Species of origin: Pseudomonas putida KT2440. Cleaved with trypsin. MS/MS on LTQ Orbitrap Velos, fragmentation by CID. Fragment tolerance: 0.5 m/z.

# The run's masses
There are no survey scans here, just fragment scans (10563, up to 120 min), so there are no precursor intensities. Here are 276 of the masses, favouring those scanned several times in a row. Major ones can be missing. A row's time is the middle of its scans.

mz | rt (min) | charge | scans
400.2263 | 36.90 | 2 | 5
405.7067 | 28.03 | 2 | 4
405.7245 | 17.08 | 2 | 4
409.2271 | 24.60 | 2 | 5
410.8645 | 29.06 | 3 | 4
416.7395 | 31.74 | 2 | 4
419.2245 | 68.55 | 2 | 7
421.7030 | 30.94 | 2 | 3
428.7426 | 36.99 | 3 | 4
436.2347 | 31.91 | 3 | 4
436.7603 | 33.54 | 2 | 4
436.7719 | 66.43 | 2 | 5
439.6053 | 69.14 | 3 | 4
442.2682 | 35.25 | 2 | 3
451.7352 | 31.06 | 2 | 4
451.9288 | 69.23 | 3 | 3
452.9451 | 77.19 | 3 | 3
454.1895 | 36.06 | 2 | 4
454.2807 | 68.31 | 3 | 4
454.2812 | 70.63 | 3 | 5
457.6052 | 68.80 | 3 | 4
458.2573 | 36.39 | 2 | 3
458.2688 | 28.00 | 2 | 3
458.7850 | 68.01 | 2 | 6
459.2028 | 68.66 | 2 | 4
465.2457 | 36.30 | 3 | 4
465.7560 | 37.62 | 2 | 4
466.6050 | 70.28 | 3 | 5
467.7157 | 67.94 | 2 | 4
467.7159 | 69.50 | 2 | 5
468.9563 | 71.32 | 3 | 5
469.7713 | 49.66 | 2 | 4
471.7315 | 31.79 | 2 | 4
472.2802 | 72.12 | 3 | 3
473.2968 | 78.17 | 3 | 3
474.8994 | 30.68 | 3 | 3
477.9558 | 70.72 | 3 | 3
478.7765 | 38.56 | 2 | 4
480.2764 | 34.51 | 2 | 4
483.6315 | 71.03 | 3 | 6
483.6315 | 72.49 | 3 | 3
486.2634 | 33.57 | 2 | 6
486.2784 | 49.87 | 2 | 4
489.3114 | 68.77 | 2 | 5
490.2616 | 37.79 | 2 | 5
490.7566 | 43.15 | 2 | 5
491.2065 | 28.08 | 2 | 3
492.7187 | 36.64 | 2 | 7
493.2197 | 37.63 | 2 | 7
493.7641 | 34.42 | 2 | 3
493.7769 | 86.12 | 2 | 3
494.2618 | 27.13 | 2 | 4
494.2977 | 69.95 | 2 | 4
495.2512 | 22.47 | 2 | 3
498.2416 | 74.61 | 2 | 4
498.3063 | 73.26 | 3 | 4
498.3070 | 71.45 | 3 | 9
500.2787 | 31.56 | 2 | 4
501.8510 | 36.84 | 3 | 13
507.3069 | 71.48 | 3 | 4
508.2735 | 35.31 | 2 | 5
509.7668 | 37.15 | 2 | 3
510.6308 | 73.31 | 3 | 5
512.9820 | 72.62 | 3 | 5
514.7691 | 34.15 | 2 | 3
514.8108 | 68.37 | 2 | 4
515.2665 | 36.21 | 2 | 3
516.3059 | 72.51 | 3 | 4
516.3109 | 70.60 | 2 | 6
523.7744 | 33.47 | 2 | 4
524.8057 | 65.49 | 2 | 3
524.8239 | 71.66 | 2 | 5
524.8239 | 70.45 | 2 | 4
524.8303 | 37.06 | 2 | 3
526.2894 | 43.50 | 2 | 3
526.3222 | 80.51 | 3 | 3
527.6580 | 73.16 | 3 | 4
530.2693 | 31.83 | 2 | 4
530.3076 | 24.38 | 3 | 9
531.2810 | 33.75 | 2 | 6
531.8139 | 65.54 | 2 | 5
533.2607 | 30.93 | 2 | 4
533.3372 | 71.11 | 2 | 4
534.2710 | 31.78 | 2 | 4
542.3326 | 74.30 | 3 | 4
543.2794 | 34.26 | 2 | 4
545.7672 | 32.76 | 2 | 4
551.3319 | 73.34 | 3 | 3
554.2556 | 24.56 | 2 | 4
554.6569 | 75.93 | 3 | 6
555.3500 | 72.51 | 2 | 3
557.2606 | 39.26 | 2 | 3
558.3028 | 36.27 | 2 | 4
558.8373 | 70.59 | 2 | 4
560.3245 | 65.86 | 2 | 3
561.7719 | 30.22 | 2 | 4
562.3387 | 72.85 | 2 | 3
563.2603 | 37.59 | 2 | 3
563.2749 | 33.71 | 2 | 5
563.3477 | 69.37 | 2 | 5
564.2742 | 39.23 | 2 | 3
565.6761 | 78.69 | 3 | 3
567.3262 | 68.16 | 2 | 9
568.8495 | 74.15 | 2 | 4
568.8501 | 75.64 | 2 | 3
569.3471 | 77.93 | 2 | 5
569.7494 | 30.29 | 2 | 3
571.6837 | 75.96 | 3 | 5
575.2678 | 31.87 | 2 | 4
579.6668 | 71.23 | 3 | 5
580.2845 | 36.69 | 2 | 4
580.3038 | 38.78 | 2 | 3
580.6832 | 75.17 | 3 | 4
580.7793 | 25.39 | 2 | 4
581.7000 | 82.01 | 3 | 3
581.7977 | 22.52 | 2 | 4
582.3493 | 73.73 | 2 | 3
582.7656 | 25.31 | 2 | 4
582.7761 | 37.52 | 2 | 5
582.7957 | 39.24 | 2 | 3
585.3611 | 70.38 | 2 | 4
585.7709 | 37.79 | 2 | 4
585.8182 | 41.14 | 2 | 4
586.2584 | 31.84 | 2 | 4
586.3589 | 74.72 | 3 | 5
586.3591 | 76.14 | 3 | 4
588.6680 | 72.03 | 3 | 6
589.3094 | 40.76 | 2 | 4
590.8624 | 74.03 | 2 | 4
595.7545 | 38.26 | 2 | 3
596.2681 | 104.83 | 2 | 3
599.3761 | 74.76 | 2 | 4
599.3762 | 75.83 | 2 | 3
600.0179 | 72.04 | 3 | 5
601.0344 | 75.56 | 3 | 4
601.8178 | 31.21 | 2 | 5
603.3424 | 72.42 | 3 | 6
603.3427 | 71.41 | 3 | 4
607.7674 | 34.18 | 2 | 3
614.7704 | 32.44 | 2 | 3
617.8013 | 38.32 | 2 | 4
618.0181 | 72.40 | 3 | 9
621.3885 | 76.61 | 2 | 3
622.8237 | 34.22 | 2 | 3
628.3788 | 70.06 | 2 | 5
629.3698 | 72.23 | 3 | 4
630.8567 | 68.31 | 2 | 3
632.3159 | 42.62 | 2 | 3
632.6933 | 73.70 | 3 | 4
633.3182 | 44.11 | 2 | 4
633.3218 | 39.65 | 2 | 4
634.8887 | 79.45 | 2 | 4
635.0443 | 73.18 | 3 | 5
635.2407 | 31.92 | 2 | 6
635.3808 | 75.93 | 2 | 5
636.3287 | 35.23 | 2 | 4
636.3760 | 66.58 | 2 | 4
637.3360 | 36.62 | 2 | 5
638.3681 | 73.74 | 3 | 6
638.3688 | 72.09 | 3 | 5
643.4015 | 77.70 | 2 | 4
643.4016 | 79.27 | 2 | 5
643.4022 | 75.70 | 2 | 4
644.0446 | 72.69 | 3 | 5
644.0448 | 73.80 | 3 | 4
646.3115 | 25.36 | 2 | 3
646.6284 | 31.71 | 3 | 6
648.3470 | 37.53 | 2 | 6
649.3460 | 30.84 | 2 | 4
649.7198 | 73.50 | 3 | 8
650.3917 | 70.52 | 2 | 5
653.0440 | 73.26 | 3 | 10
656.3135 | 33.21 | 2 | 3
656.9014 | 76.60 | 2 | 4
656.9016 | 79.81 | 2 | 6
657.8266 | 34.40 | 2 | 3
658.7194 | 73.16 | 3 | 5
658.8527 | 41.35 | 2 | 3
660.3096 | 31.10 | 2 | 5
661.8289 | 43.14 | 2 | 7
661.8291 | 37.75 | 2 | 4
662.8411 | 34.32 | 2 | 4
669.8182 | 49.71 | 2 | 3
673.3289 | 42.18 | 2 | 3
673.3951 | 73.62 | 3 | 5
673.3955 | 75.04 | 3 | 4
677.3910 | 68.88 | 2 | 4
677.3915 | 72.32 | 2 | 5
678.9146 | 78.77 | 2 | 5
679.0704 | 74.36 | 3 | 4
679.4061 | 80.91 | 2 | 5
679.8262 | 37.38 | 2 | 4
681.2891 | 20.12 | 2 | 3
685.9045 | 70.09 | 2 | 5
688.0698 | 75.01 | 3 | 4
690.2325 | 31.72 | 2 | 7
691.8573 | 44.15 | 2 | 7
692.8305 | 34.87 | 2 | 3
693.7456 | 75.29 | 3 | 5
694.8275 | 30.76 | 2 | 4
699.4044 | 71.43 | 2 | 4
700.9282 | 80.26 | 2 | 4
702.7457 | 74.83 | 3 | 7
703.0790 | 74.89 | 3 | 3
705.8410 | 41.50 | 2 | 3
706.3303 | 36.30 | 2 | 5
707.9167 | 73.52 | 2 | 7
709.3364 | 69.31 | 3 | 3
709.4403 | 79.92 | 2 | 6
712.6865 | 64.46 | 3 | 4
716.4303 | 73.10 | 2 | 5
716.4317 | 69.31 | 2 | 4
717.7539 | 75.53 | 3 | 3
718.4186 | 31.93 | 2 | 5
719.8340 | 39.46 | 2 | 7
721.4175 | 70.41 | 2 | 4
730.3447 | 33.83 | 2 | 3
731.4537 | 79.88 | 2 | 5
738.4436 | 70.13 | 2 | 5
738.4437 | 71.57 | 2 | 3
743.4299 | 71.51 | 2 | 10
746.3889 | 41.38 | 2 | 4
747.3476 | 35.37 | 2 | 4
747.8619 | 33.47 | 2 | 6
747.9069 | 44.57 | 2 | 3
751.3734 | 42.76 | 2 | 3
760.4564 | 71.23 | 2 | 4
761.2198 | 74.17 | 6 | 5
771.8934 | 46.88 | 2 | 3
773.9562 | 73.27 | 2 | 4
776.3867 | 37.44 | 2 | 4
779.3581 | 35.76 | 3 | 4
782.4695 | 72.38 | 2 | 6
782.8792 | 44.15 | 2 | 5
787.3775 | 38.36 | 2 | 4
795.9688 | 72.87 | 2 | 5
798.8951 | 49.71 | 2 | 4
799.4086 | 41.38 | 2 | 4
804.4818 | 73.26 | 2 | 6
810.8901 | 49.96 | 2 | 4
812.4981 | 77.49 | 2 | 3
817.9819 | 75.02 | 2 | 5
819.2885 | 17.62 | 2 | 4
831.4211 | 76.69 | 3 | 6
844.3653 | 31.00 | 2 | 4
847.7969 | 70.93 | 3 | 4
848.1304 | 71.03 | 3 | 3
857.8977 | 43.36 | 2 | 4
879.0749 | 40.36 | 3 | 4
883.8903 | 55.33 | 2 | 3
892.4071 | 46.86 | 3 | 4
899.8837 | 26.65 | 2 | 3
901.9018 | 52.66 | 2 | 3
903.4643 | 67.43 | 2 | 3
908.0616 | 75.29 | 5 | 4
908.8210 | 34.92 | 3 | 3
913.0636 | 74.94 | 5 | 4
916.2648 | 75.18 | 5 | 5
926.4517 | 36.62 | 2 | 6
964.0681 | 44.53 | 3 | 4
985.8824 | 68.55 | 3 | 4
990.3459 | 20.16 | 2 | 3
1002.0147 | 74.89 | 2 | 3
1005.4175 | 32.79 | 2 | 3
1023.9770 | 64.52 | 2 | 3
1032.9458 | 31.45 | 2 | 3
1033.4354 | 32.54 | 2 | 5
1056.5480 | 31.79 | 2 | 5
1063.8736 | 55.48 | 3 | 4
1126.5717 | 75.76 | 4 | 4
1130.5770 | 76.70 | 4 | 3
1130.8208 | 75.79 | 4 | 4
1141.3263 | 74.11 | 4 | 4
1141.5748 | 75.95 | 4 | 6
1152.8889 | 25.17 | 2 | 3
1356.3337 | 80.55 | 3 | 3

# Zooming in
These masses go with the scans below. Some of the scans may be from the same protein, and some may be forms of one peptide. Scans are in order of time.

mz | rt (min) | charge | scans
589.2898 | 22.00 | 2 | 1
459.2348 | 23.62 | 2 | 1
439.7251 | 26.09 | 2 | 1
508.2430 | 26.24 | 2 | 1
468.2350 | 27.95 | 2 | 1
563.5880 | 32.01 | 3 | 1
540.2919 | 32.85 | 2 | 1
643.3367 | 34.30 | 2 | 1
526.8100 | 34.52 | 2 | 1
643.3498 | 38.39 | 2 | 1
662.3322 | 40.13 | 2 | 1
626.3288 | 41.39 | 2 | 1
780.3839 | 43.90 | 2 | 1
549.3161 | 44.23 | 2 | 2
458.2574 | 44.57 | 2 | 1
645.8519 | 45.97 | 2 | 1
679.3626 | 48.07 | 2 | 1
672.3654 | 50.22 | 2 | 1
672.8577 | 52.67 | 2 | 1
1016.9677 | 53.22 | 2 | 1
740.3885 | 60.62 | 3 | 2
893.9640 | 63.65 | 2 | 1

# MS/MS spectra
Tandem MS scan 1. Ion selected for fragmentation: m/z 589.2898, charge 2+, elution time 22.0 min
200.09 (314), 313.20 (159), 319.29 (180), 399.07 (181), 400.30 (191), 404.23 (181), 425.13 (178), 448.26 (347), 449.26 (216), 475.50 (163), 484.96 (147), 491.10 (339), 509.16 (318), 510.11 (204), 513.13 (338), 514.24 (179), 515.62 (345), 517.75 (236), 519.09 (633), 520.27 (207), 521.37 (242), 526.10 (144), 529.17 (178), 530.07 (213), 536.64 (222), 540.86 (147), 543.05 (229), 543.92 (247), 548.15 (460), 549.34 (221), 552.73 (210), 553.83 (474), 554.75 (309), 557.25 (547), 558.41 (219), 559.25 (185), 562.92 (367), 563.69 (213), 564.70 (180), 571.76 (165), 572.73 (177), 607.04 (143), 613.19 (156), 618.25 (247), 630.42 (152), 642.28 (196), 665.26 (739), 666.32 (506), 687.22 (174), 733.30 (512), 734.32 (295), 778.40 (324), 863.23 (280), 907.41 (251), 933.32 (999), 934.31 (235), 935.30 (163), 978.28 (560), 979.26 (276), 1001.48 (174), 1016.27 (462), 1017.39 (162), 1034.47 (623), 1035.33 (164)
Ion assignments:
y3: 404.23
y4: 491.10
y6: 665.26
y7: 778.40
y8: 907.41
y9: 978.28
y10²⁺: 553.83
b2: 200.09
b4: 400.30
b5: 513.13
b7: 687.22
y9 M+1: 979.26
Proposed sequence: AQAEISSSQTR (high, 99%)
From: Mechanosensitive channel protein, intermediate (Smaller, MscS-like) conductance, K+ efflux (kefA, Q88CW3)

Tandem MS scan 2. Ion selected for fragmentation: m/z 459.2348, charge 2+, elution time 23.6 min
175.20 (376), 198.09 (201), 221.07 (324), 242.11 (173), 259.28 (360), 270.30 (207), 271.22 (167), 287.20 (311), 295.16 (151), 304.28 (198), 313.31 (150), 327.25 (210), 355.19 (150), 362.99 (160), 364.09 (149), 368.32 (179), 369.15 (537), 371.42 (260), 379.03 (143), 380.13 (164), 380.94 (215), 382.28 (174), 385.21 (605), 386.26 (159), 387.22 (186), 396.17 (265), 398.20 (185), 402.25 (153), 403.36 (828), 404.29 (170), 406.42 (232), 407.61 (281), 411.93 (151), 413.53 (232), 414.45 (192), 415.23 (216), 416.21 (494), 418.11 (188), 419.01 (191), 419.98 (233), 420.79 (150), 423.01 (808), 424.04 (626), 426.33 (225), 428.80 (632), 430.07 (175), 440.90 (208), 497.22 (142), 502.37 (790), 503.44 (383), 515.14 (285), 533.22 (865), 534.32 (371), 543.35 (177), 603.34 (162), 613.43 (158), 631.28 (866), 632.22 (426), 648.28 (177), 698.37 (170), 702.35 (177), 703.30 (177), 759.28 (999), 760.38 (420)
Ion assignments:
y1: 175.20
y2: 304.28
y3: 403.36
y4: 502.37
y5: 631.28
y6: 702.35
y7: 759.28
b4: 287.20
b5: 416.21
b3-H2O: 198.09
b5-H2O: 398.20
b6-H2O: 497.22
y3 M+1: 404.29
y5 M+1: 632.22
y7 M+1: 760.38
Proposed sequence: ASGAEVVER (high, 99%)
From: Glycosyl transferase, group 2 family protein (PP_3140, Q88I61)

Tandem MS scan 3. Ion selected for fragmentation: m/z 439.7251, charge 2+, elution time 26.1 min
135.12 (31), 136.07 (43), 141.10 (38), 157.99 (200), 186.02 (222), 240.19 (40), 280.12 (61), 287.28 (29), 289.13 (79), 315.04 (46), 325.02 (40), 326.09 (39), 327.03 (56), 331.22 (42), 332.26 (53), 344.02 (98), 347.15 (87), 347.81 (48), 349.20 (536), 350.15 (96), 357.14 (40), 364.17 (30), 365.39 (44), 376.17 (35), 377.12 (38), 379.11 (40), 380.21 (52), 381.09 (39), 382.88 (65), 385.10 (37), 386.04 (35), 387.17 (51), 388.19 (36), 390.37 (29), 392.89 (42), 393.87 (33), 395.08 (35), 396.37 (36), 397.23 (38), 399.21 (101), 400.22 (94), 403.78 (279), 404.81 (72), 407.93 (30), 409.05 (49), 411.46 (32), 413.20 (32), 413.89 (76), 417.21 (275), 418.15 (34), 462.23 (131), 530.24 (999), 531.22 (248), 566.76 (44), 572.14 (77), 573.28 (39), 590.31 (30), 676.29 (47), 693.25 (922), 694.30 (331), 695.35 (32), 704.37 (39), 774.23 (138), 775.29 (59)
Ion assignments:
y2: 289.13
y3: 417.21
y4: 530.24
y5: 693.25
y5²⁺: 347.15
b2: 186.02
b3: 349.20
b4: 462.23
b5: 590.31
b6: 704.37
y3-H2O: 399.21
a2 or y1-NH3: 157.99
imm. Y: 136.07
b3 M+1: 350.15
y3 M+1: 418.15
y4 M+1: 531.22
y5 M+1: 694.30
Proposed sequence: NAYLQNR (high, 99%)
From: VacJ lipoprotein (vacJ, Q88KX6)

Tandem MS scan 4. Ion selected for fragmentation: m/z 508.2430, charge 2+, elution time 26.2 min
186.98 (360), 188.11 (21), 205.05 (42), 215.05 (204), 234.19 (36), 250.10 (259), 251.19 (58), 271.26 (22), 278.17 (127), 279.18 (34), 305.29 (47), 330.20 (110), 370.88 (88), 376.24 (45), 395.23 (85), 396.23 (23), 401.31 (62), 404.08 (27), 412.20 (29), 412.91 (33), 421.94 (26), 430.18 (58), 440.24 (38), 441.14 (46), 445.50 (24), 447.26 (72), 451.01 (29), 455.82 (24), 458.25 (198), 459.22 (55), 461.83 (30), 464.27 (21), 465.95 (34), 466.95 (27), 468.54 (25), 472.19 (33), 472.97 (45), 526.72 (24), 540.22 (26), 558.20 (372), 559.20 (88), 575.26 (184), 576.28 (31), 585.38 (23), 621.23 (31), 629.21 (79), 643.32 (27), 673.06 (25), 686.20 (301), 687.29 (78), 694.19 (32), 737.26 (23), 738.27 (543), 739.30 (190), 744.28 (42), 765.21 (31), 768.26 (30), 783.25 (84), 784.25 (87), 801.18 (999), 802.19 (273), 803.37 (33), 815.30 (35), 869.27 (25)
Ion assignments:
y2: 234.19
y3: 305.29
y4: 376.24
y5: 447.26
y6: 575.26
y7: 738.27
b2: 278.17
b3: 441.14
b8: 869.27
y5-NH3: 430.18
b6-NH3: 694.19
b7-NH3: 765.21
a2: 250.10
y6 M+1: 576.28
y7 M+1: 739.30
Proposed sequence: (cam)-GYYQAAASK (medium, 75%)
From: Small ribosomal subunit protein uS4 (rpsD, Q88QL2), if the peptide is right

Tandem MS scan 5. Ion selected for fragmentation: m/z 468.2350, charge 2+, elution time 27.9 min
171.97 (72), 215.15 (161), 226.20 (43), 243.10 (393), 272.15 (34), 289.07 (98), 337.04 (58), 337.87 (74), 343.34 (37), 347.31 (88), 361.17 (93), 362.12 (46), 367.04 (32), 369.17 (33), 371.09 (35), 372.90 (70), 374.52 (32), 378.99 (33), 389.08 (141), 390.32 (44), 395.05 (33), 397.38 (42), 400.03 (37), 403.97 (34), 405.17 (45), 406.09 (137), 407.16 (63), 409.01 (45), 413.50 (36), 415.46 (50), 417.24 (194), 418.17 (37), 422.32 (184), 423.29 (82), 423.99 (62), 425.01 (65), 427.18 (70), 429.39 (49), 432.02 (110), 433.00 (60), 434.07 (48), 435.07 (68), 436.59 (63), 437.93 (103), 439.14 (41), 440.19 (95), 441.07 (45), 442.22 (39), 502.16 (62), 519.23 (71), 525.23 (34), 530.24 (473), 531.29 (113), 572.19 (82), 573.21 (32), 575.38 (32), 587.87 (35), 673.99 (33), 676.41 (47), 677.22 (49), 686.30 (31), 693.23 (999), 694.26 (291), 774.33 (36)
Compared with scan 3, this peptide measures about 57.02 Da heavier. Recurring here: that scan's y2, y3, y4, y5 and y5²⁺. Shifted by that mass: scan 3's b2 to 243.10, b3 to 406.09, b4 to 519.23.
Ion assignments:
y2: 289.07
y3: 417.24
y4: 530.24
y5: 693.23
y5²⁺: 347.31
b1: 171.97
b2: 243.10
b3: 406.09
b4: 519.23
b3-NH3: 389.08
b4-NH3: 502.16
a2: 215.15
y3 M+1: 418.17
y4 M+1: 531.29
y5 M+1: 694.26
Proposed sequence: (cam)-NAYLQNR (medium, 75%)
From: VacJ lipoprotein (vacJ, Q88KX6), if the peptide is right

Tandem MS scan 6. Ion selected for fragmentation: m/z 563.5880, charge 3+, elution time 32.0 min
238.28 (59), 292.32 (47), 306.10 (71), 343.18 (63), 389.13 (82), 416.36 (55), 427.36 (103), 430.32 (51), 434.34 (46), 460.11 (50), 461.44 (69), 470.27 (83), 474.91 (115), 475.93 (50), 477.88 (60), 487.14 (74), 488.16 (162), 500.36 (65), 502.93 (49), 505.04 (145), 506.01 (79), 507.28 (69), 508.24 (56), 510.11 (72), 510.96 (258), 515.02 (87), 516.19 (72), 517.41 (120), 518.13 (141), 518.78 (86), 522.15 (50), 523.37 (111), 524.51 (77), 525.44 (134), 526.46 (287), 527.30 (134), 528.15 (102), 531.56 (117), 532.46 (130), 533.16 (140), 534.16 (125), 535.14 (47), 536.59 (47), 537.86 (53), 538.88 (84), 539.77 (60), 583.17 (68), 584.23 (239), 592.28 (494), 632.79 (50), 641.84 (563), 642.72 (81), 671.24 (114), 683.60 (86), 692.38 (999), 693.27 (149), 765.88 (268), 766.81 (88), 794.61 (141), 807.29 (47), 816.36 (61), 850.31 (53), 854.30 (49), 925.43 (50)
Ion assignments:
y10²⁺: 592.28
y11²⁺: 641.84
y12²⁺: 692.38
y13²⁺: 765.88
y14²⁺: 794.61
b3: 306.10
b10²⁺: 518.13
b5-H2O: 488.16
y7²⁺ or y3: 427.36
Proposed sequence: TGFTVDQSPTNNHDR (high, 99%)
From: Long-chain fatty acid transporter (PP_1689, Q88M85)

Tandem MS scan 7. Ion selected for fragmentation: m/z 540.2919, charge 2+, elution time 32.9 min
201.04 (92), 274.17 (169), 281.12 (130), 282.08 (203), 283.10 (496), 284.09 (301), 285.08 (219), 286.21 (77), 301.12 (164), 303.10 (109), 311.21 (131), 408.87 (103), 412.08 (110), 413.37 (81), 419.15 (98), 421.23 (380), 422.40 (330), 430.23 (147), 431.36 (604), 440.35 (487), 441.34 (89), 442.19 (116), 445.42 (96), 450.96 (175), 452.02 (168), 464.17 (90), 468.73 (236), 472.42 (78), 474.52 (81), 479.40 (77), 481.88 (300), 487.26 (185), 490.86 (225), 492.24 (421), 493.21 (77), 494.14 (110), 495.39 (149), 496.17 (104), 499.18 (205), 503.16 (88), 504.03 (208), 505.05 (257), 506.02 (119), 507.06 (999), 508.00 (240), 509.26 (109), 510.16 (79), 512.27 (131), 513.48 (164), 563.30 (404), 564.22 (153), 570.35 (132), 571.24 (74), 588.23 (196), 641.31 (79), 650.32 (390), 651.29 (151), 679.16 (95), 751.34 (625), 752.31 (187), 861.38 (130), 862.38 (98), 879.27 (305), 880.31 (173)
Ion assignments:
y2: 274.17
y3: 421.23
y4: 492.24
y5: 563.30
y5²⁺: 282.08
y6: 650.32
y7: 751.34
y8: 879.27
y8²⁺: 440.35
y9²⁺: 490.86
b2: 201.04
b4: 430.23
b6: 588.23
y8-H2O: 861.38
b3-H2O: 311.21
b4-H2O: 412.08
b5-H2O: 499.18
b7-H2O: 641.31
a3: 301.12
y4 M+1: 493.21
y5 M+1: 564.22
y6 M+1: 651.29
y7 M+1: 752.31
y8 M+1: 880.31
Proposed sequence: VTQTSAAFVR (high, 99%)
From: HlyD family secretion protein (PP_5175, Q88CK5)

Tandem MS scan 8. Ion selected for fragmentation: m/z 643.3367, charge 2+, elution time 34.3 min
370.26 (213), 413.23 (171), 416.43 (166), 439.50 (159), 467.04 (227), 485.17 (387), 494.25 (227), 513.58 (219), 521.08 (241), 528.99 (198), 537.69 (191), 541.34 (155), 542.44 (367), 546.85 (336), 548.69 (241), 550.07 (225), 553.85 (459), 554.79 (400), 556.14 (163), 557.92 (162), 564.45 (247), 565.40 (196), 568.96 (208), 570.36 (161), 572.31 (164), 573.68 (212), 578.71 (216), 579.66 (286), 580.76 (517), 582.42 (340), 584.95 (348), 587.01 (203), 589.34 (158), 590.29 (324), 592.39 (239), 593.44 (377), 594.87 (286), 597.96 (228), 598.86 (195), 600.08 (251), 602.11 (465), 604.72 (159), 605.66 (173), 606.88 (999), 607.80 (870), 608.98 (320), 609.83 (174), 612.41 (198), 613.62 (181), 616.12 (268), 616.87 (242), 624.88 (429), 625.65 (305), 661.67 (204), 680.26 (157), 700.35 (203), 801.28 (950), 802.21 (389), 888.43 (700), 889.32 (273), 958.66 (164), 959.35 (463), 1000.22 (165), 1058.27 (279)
Ion assignments:
y7: 801.28
y8: 888.43
y9: 959.35
y10: 1058.27
b6: 485.17
b7: 582.42
y7 M+1: 802.21
y8 M+1: 889.32
Proposed sequence: GAVVASPTVEEAR (high, 98%)
From: Transcriptional regulator, GntR family (PP_4283, Q88F16)

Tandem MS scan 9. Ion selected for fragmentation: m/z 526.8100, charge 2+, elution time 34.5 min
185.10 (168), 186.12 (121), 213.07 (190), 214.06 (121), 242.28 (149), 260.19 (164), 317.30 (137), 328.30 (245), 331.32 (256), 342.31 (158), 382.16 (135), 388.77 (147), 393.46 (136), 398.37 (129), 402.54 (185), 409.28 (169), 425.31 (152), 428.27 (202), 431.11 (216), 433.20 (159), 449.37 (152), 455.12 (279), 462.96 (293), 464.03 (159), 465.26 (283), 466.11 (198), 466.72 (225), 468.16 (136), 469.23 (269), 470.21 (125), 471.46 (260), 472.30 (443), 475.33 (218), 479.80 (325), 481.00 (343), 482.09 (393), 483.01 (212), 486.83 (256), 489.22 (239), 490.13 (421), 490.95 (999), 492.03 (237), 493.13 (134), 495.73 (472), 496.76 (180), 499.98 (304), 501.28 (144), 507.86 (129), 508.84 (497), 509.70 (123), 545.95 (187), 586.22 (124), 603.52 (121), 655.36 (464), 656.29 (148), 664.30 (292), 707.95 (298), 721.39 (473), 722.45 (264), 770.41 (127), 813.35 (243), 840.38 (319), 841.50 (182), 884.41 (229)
Ion assignments:
y3: 317.30
y6: 655.36
y6²⁺: 328.30
y8: 840.38
b2: 213.07
b4: 398.37
a2: 185.10
y6 M+1: 656.29
y8 M+1: 841.50
Proposed sequence: LVANPQLAAR (very low, 35%)
From: histidine kinase (PP_1350, Q88N65), if the peptide is right

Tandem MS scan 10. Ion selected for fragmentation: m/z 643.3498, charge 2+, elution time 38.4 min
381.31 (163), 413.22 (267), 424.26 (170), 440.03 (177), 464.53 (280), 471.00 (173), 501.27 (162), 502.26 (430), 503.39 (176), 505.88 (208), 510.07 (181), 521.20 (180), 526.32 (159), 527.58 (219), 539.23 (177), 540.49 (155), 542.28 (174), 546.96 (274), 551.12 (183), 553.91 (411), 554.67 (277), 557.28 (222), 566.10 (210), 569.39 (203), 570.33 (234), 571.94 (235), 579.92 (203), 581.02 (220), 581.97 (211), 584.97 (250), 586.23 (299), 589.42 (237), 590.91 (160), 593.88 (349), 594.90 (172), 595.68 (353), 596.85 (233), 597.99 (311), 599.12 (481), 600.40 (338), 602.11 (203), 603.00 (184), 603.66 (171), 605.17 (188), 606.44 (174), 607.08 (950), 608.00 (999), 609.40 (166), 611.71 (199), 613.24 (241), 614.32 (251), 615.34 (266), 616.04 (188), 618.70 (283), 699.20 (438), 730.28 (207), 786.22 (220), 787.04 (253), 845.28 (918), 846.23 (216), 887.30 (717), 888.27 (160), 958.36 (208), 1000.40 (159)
Ion assignments:
y5: 501.27
y7: 699.20
y8: 786.22
y9: 887.30
y10: 1000.40
b4-H2O: 381.31
b6-H2O: 569.39
y9 M+1: 888.27
Proposed sequence: TLAITSPTPEAGK (fairly high, 90%)
From: non-specific protein-tyrosine kinase (PP_3128, Q88I73)

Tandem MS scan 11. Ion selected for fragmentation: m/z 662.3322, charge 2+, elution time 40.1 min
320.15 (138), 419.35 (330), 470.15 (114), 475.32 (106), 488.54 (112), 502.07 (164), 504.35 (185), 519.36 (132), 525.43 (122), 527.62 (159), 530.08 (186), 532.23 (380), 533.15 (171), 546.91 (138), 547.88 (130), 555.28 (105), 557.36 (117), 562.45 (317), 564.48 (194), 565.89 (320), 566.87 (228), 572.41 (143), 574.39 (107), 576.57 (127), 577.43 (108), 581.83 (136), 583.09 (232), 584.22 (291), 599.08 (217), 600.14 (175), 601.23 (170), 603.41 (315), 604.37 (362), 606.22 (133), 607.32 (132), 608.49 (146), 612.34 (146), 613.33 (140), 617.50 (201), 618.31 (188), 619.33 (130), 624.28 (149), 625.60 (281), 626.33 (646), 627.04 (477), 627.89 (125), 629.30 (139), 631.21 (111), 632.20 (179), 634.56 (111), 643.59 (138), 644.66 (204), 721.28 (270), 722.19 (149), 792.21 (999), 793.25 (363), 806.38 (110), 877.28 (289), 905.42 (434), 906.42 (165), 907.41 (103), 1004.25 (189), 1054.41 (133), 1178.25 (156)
Ion assignments:
y10²⁺: 562.45
b5: 504.35
a3: 320.15
a4: 419.35
y8 or b8-H2O: 877.28
Proposed sequence: VTFVGNYNANPK (low, 40%)
From: Tol-Pal system protein TolB (tolB, P0A173), if the peptide is right

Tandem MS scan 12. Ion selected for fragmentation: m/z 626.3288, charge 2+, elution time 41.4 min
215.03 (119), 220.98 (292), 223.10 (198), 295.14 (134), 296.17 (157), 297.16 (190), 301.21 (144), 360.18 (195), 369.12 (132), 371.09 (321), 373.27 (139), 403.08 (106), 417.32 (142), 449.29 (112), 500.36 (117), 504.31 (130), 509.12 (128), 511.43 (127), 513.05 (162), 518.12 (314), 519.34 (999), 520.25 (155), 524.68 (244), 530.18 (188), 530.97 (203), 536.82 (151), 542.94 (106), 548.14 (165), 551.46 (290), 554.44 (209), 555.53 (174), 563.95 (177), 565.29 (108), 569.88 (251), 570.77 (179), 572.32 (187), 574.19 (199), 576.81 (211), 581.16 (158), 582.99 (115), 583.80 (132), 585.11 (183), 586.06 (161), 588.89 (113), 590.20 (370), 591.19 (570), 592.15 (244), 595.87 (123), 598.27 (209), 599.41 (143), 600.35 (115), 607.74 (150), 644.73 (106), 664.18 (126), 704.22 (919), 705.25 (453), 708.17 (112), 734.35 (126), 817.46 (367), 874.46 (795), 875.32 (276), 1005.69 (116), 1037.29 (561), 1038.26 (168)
Ion assignments:
y4: 518.12
y6: 704.22
y7: 817.46
y8: 874.46
y9: 1037.29
y9²⁺: 519.34
y10²⁺: 569.88
b2: 215.03
b5: 548.14
b7: 734.35
b3-H2O: 360.18
b5-H2O: 530.18
y6 M+1: 705.25
y8 M+1: 875.32
y9 M+1: 1038.26
Proposed sequence: LTYGLSVQQDK (high, 99%)
From: Outer membrane protein assembly factor BamA (bamA, Q88MH2)

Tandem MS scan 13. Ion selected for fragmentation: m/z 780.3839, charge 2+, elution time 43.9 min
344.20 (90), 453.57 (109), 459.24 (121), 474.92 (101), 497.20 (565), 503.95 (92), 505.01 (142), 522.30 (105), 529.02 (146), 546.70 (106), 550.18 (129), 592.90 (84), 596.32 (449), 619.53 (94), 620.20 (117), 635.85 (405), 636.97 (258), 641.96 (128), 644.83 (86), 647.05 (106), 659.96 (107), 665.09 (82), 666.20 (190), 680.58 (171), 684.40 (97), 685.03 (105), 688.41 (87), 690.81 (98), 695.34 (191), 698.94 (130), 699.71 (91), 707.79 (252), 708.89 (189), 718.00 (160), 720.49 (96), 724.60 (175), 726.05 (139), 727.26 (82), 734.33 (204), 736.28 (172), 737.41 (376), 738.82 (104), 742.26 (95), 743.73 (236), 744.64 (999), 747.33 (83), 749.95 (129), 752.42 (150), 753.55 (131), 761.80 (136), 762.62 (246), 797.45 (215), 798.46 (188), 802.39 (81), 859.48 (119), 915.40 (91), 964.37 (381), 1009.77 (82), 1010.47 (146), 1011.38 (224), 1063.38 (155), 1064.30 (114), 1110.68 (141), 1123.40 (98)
Ion assignments:
y4: 497.20
y5: 596.32
y6: 695.34
y9: 1010.47
y13²⁺: 698.94
b5: 550.18
b6: 665.09
b7: 736.28
b9: 964.37
b10: 1063.38
a5: 522.30
b10 M+1: 1064.30
Proposed sequence: YSAEVDAEVVPQPR (high, 99%)
From: Outer membrane protein assembly factor BamA (bamA, Q88MH2)

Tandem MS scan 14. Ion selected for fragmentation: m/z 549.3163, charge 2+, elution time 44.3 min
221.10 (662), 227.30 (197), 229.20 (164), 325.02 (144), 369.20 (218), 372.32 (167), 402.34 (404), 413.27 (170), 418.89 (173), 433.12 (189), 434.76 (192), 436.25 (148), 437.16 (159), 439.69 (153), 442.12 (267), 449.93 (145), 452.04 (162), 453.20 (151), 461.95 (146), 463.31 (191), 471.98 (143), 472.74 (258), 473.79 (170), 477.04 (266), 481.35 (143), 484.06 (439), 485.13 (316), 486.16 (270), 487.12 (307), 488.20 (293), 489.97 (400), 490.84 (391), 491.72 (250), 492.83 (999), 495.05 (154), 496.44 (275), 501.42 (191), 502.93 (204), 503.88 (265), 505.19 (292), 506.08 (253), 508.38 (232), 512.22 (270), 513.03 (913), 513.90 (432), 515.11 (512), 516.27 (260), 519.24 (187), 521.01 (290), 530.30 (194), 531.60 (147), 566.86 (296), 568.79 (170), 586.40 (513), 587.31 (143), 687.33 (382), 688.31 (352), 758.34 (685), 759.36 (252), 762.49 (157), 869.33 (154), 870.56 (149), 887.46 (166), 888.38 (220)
Ion assignments:
y3: 402.34
y4: 515.11
y5: 586.40
y6: 687.33
y7: 758.34
y8: 887.46
y9²⁺: 492.83
b5: 512.22
y5 M+1: 587.31
y7 M+1: 759.36
Proposed sequence: LPEATAIINR (high, 99%)
From: Dihydroorotate dehydrogenase (quinone) (pyrD, Q88L40)

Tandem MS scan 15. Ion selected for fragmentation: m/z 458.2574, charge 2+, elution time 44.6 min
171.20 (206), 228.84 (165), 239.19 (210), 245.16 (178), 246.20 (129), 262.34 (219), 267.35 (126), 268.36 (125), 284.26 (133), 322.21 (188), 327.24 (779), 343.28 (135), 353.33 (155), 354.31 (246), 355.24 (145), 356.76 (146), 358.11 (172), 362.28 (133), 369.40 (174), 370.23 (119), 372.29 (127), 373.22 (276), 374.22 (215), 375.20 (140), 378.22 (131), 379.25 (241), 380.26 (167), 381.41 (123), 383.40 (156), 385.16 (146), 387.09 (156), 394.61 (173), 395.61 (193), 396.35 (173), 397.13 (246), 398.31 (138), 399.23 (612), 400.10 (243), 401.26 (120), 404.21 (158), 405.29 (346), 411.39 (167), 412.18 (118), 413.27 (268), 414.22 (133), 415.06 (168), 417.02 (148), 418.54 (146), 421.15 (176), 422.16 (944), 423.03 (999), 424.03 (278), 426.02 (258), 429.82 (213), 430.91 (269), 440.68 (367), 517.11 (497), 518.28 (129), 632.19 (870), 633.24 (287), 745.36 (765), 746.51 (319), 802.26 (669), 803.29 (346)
Ion assignments:
y5: 517.11
y6: 632.19
y7: 745.36
y8: 802.26
b2: 171.20
b3: 284.26
b4: 399.23
y3-NH3: 358.11
y5 M+1: 518.28
y6 M+1: 633.24
y7 M+1: 746.51
y8 M+1: 803.29
Proposed sequence: LGLDAALDK (high, 99%)
From: NADH-quinone oxidoreductase subunit G (nuoG, Q88FH2)

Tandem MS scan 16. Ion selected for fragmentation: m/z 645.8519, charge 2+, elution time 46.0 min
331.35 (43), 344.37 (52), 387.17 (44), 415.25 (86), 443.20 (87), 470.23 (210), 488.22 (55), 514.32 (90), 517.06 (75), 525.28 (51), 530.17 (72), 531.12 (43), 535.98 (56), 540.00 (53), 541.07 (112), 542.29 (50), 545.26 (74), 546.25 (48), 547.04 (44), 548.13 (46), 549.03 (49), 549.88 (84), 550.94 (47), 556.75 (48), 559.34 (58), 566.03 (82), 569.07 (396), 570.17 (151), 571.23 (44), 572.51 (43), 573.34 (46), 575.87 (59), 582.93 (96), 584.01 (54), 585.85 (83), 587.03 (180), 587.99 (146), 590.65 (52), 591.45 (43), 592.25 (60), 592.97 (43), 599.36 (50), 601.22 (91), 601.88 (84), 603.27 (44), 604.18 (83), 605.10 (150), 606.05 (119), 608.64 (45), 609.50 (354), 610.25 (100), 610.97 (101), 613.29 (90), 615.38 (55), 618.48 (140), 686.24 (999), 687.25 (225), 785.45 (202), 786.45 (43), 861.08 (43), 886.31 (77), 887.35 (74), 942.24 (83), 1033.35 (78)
Ion assignments:
y8: 686.24
y9: 785.45
y10: 886.31
y11: 1033.35
b5: 605.10
b3-H2O: 387.17
b4-H2O: 488.22
b5-H2O: 587.03
b10-H2O: 942.24
y8 M+1: 687.25
y9 M+1: 786.45
Proposed sequence: EQFTVGGAAVIAK (high, 99%)
From: Long-chain fatty acid transporter (PP_1689, Q88M85)

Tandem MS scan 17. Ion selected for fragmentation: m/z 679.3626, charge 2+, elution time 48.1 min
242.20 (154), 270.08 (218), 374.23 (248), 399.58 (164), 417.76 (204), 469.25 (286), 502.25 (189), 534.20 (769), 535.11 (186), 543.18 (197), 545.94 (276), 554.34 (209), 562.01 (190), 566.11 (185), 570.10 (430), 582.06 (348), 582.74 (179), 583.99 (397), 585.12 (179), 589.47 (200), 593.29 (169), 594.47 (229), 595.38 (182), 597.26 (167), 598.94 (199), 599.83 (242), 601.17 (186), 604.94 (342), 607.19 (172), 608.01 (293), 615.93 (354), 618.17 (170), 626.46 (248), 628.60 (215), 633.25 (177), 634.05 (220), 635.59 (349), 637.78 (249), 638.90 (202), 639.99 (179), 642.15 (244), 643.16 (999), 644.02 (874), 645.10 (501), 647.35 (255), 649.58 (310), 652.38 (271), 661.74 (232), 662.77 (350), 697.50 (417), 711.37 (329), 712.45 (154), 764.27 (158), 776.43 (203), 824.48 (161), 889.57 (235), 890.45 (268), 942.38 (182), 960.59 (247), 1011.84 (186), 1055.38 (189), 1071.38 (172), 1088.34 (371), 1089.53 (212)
Ion assignments:
y3: 374.23
y4: 534.20
y5: 647.35
y6: 776.43
y7: 889.57
y8: 960.59
y9: 1088.34
y10²⁺: 594.47
b2: 270.08
b4: 469.25
b6: 711.37
b7: 824.48
a2: 242.20
a5: 554.34
y4 M+1: 535.11
b6 M+1: 712.45
y9 M+1: 1089.53
Proposed sequence: (cam)-IVQALELC(cam)AQR (fairly high, 85%)
From: Small ribosomal subunit protein uS4 (rpsD, Q88QL2)

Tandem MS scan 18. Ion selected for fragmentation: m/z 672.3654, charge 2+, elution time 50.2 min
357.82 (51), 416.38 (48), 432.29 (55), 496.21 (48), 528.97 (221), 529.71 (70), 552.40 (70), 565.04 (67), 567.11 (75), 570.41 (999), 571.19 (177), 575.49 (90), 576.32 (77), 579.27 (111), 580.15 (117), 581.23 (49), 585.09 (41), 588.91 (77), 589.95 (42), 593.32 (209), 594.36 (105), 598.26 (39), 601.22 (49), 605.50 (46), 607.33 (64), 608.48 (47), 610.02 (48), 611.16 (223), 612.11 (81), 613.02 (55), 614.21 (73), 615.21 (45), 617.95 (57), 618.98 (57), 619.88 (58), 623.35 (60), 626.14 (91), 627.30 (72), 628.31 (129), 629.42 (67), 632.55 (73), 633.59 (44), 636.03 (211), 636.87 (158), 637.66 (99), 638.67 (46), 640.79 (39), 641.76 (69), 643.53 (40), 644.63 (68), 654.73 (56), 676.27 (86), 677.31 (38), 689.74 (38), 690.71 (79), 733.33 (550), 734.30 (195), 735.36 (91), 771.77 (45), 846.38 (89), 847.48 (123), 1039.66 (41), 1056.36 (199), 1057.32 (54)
Ion assignments:
y4: 432.29
y5: 579.27
y6: 676.27
y7: 733.33
y8: 846.38
y10²⁺: 528.97
y11-H2O²⁺: 570.41
b6-H2O: 593.32
b6-H2O M+1: 594.36
y6 M+1: 677.31
y7 M+1: 734.30
Proposed sequence: VSTPLIGPFNGNK (high, 99%)
From: Long-chain fatty acid transporter (PP_1689, Q88M85)

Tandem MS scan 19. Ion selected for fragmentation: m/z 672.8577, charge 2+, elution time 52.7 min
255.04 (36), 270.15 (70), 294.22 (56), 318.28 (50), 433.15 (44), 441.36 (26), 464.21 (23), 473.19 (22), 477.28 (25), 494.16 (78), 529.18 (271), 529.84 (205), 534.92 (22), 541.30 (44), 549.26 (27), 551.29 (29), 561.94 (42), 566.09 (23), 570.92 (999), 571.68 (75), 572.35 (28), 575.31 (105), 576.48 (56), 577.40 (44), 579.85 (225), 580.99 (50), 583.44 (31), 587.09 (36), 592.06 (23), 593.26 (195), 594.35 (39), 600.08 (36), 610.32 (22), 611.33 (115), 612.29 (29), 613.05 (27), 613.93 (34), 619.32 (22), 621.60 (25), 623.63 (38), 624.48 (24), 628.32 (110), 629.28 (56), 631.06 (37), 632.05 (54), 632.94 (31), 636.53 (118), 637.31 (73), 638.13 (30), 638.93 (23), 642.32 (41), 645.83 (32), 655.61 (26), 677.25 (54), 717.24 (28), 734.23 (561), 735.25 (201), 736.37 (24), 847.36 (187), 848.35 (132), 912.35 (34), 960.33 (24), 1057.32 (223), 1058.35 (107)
Ion assignments:
y3: 318.28
y4: 433.15
y6: 677.25
y7: 734.23
y8: 847.36
y9: 960.33
y10: 1057.32
y10²⁺: 529.18
y11²⁺: 579.85
b6: 611.33
b9: 912.35
y7-NH3: 717.24
y11-H2O²⁺: 570.92
b3-H2O: 270.15
b6-H2O: 593.26
b6-H2O M+1: 594.35
b6 M+1: 612.29
y7 M+1: 735.25
y10 M+1: 1058.35
Proposed sequence: VSTPLIGPFN(deam)GNK (fairly high, 90%)
From: Long-chain fatty acid transporter (PP_1689, Q88M85)

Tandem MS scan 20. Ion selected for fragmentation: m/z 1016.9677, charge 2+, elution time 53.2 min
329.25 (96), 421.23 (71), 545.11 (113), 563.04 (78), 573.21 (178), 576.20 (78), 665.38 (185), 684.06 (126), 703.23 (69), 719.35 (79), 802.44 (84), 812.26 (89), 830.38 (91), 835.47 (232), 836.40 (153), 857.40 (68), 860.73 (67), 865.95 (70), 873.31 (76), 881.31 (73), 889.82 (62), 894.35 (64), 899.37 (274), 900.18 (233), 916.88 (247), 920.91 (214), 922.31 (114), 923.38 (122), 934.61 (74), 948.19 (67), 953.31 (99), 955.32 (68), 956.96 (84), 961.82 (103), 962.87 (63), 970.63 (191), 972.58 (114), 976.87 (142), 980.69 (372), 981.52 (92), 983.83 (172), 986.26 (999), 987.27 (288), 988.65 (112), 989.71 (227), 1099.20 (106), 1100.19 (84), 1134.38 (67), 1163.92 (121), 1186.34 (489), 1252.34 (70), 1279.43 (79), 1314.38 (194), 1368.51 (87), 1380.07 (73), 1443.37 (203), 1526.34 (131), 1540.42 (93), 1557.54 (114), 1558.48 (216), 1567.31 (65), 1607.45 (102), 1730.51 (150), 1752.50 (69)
Ion assignments:
y7: 665.38
y8: 812.26
y9: 899.37
y10: 986.26
y11: 1099.20
y12: 1186.34
y13: 1314.38
y14: 1443.37
y15: 1557.54
b7: 719.35
b11: 1134.38
b13: 1368.51
b15: 1526.34
b17: 1730.51
y9-H2O: 881.31
y15-NH3: 1540.42
b6-NH3: 573.21
b8-NH3: 830.38
y10 M+1: 987.27
y11 M+1: 1100.19
Proposed sequence: SGFALNEQSISSM(ox)GTGFAGR (high, 99%)
From: Long-chain fatty acid transporter (PP_1689, Q88M85)

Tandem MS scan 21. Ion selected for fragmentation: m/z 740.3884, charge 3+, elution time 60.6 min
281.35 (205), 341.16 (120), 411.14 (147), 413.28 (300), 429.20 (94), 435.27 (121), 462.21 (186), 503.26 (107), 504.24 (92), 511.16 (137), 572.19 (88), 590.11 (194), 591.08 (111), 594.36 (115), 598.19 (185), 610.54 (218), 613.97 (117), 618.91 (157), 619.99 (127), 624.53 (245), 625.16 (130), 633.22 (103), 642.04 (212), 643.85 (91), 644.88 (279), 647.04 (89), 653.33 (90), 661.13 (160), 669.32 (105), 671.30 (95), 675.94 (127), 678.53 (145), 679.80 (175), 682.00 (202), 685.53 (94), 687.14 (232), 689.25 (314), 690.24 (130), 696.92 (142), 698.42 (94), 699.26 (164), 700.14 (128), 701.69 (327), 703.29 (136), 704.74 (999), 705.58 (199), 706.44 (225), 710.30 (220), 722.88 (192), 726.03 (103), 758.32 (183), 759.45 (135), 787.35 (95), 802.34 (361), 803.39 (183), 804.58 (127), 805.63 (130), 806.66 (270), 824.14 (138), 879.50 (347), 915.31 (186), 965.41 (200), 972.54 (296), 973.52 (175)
Ion assignments:
y4: 462.21
y5: 590.11
y6: 689.25
y7: 802.34
y9: 972.54
y12²⁺: 682.00
y13²⁺: 710.30
b9²⁺: 429.20
b12²⁺: 624.53
b17²⁺: 879.50
b19²⁺: 965.41
y6-H2O: 671.30
b5-H2O or b10²⁺: 511.16
y8 or b18²⁺: 915.31
y6 M+1: 690.24
y7 M+1: 803.39
y9 M+1: 973.52
Proposed sequence: IKGDDTAVGYNIGILVQATDR (high, 99%)
From: Long-chain fatty acid transporter (PP_1689, Q88M85)

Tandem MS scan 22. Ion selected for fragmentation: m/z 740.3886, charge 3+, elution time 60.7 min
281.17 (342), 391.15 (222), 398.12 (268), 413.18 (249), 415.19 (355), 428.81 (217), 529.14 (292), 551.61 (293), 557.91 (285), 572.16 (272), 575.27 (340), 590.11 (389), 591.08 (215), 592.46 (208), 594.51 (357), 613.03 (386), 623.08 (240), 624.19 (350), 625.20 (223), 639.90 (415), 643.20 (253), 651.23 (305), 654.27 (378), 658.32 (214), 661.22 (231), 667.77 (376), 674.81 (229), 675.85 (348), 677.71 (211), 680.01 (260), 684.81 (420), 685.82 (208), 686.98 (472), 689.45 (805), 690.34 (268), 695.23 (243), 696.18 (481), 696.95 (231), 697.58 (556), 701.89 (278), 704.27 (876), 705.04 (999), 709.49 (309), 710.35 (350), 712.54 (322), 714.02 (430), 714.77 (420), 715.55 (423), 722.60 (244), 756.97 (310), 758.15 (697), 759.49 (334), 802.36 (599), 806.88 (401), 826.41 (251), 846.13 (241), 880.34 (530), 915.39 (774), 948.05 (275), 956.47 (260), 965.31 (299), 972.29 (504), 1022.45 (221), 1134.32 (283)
The same precursor as scan 21 and at about the same time. The peaks in common include scan 21's b12²⁺, b19²⁺, y5, y6, y7, y9 and y13²⁺.
Ion assignments:
y3: 391.15
y5: 590.11
y6: 689.45
y7: 802.36
y8: 915.39
y9: 972.29
y13²⁺: 710.35
y16²⁺: 846.13
b5: 529.14
b11: 1134.32
b12²⁺: 624.19
b14²⁺: 709.49
b19²⁺: 965.31
y5-H2O: 572.16
b19-H2O²⁺: 956.47
y6 M+1: 690.34
Proposed sequence: IKGDDTAVGYNIGILVQATDR (high, 99%)
From: Long-chain fatty acid transporter (PP_1689, Q88M85)

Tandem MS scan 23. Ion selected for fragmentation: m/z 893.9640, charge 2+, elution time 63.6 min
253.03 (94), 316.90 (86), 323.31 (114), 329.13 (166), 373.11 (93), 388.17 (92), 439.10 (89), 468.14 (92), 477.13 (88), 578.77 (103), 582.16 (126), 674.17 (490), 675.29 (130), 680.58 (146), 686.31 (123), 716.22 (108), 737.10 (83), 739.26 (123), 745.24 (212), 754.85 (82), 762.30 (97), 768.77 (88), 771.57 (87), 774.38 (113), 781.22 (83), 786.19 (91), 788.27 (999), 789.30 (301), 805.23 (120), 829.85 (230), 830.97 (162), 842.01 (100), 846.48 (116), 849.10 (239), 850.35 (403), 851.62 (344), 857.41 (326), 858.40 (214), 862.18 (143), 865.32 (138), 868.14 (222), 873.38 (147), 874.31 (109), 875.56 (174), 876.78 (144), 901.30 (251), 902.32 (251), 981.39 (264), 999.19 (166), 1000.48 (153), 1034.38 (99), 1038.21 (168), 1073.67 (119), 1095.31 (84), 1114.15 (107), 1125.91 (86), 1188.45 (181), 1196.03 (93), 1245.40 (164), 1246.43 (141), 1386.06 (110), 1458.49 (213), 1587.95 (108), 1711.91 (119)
Ion assignments:
y3: 329.13
y6: 674.17
y7: 788.27
y8: 901.30
y11: 1188.45
y12: 1245.40
b7: 686.31
b10: 999.19
b14: 1458.49
b9-H2O: 868.14
b10-H2O: 981.39
b11-H2O: 1095.31
y6 M+1: 675.29
y7 M+1: 789.30
y12 M+1: 1246.43
Proposed sequence: IEGELGSSLINPFTPGR (fairly high, 90%)
From: Long-chain fatty acid transporter (PP_1689, Q88M85)

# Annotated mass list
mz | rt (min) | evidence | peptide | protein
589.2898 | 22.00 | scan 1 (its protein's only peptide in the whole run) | AQAEISSSQTR | kefA (rests on one peptide)
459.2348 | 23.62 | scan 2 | ASGAEVVER | Glycosyl transferase, group 2 family protein (Q88I61)
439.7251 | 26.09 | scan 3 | NAYLQNR | vacJ
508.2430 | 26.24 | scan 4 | (cam)-GYYQAAASK (uncertain) | rpsD, if the peptide is right
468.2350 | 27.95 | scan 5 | (cam)-NAYLQNR (uncertain) | vacJ, if the peptide is right
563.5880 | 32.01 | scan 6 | TGFTVDQSPTNNHDR | Long-chain fatty acid transporter (Q88M85)
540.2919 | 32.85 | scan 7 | VTQTSAAFVR | HlyD family secretion protein (Q88CK5)
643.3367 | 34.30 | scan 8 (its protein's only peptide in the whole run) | GAVVASPTVEEAR | Transcriptional regulator, GntR family (Q88F16) (rests on one peptide)
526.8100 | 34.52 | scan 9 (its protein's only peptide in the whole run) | LVANPQLAAR (only a guess) | histidine kinase (Q88N65), if the peptide is right (rests on one peptide)
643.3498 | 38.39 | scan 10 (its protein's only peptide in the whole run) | TLAITSPTPEAGK | non-specific protein-tyrosine kinase (Q88I73) (rests on one peptide)
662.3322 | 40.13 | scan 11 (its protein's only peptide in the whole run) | VTFVGNYNANPK (only a guess) | tolB, if the peptide is right (rests on one peptide)
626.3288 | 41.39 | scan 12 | LTYGLSVQQDK | bamA
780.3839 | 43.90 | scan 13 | YSAEVDAEVVPQPR | bamA
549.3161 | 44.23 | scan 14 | LPEATAIINR | pyrD
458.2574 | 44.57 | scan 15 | LGLDAALDK | nuoG
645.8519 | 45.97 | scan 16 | EQFTVGGAAVIAK | Long-chain fatty acid transporter (Q88M85)
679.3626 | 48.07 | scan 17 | (cam)-IVQALELC(cam)AQR | rpsD
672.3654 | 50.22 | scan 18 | VSTPLIGPFNGNK | Long-chain fatty acid transporter (Q88M85)
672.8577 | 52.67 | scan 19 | VSTPLIGPFN(deam)GNK | Long-chain fatty acid transporter (Q88M85)
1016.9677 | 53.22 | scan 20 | SGFALNEQSISSM(ox)GTGFAGR | Long-chain fatty acid transporter (Q88M85)
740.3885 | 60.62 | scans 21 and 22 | IKGDDTAVGYNIGILVQATDR | Long-chain fatty acid transporter (Q88M85)
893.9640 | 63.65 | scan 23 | IEGELGSSLINPFTPGR | Long-chain fatty acid transporter (Q88M85)

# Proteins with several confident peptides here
- Scans 6, 16, 18, 19, 20, 21, 22 and 23: 6 peptides of Long-chain fatty acid transporter (PP_1689, Q88M85). These scans cover residues 24-43, 66-78, 174-190, 197-217, 238-250 and 338-352 of its 421 residues.
- Scans 12 and 13: 2 peptides of Outer membrane protein assembly factor BamA (bamA, Q88MH2). These scans cover residues 146-159 and 526-536 of its 786 residues.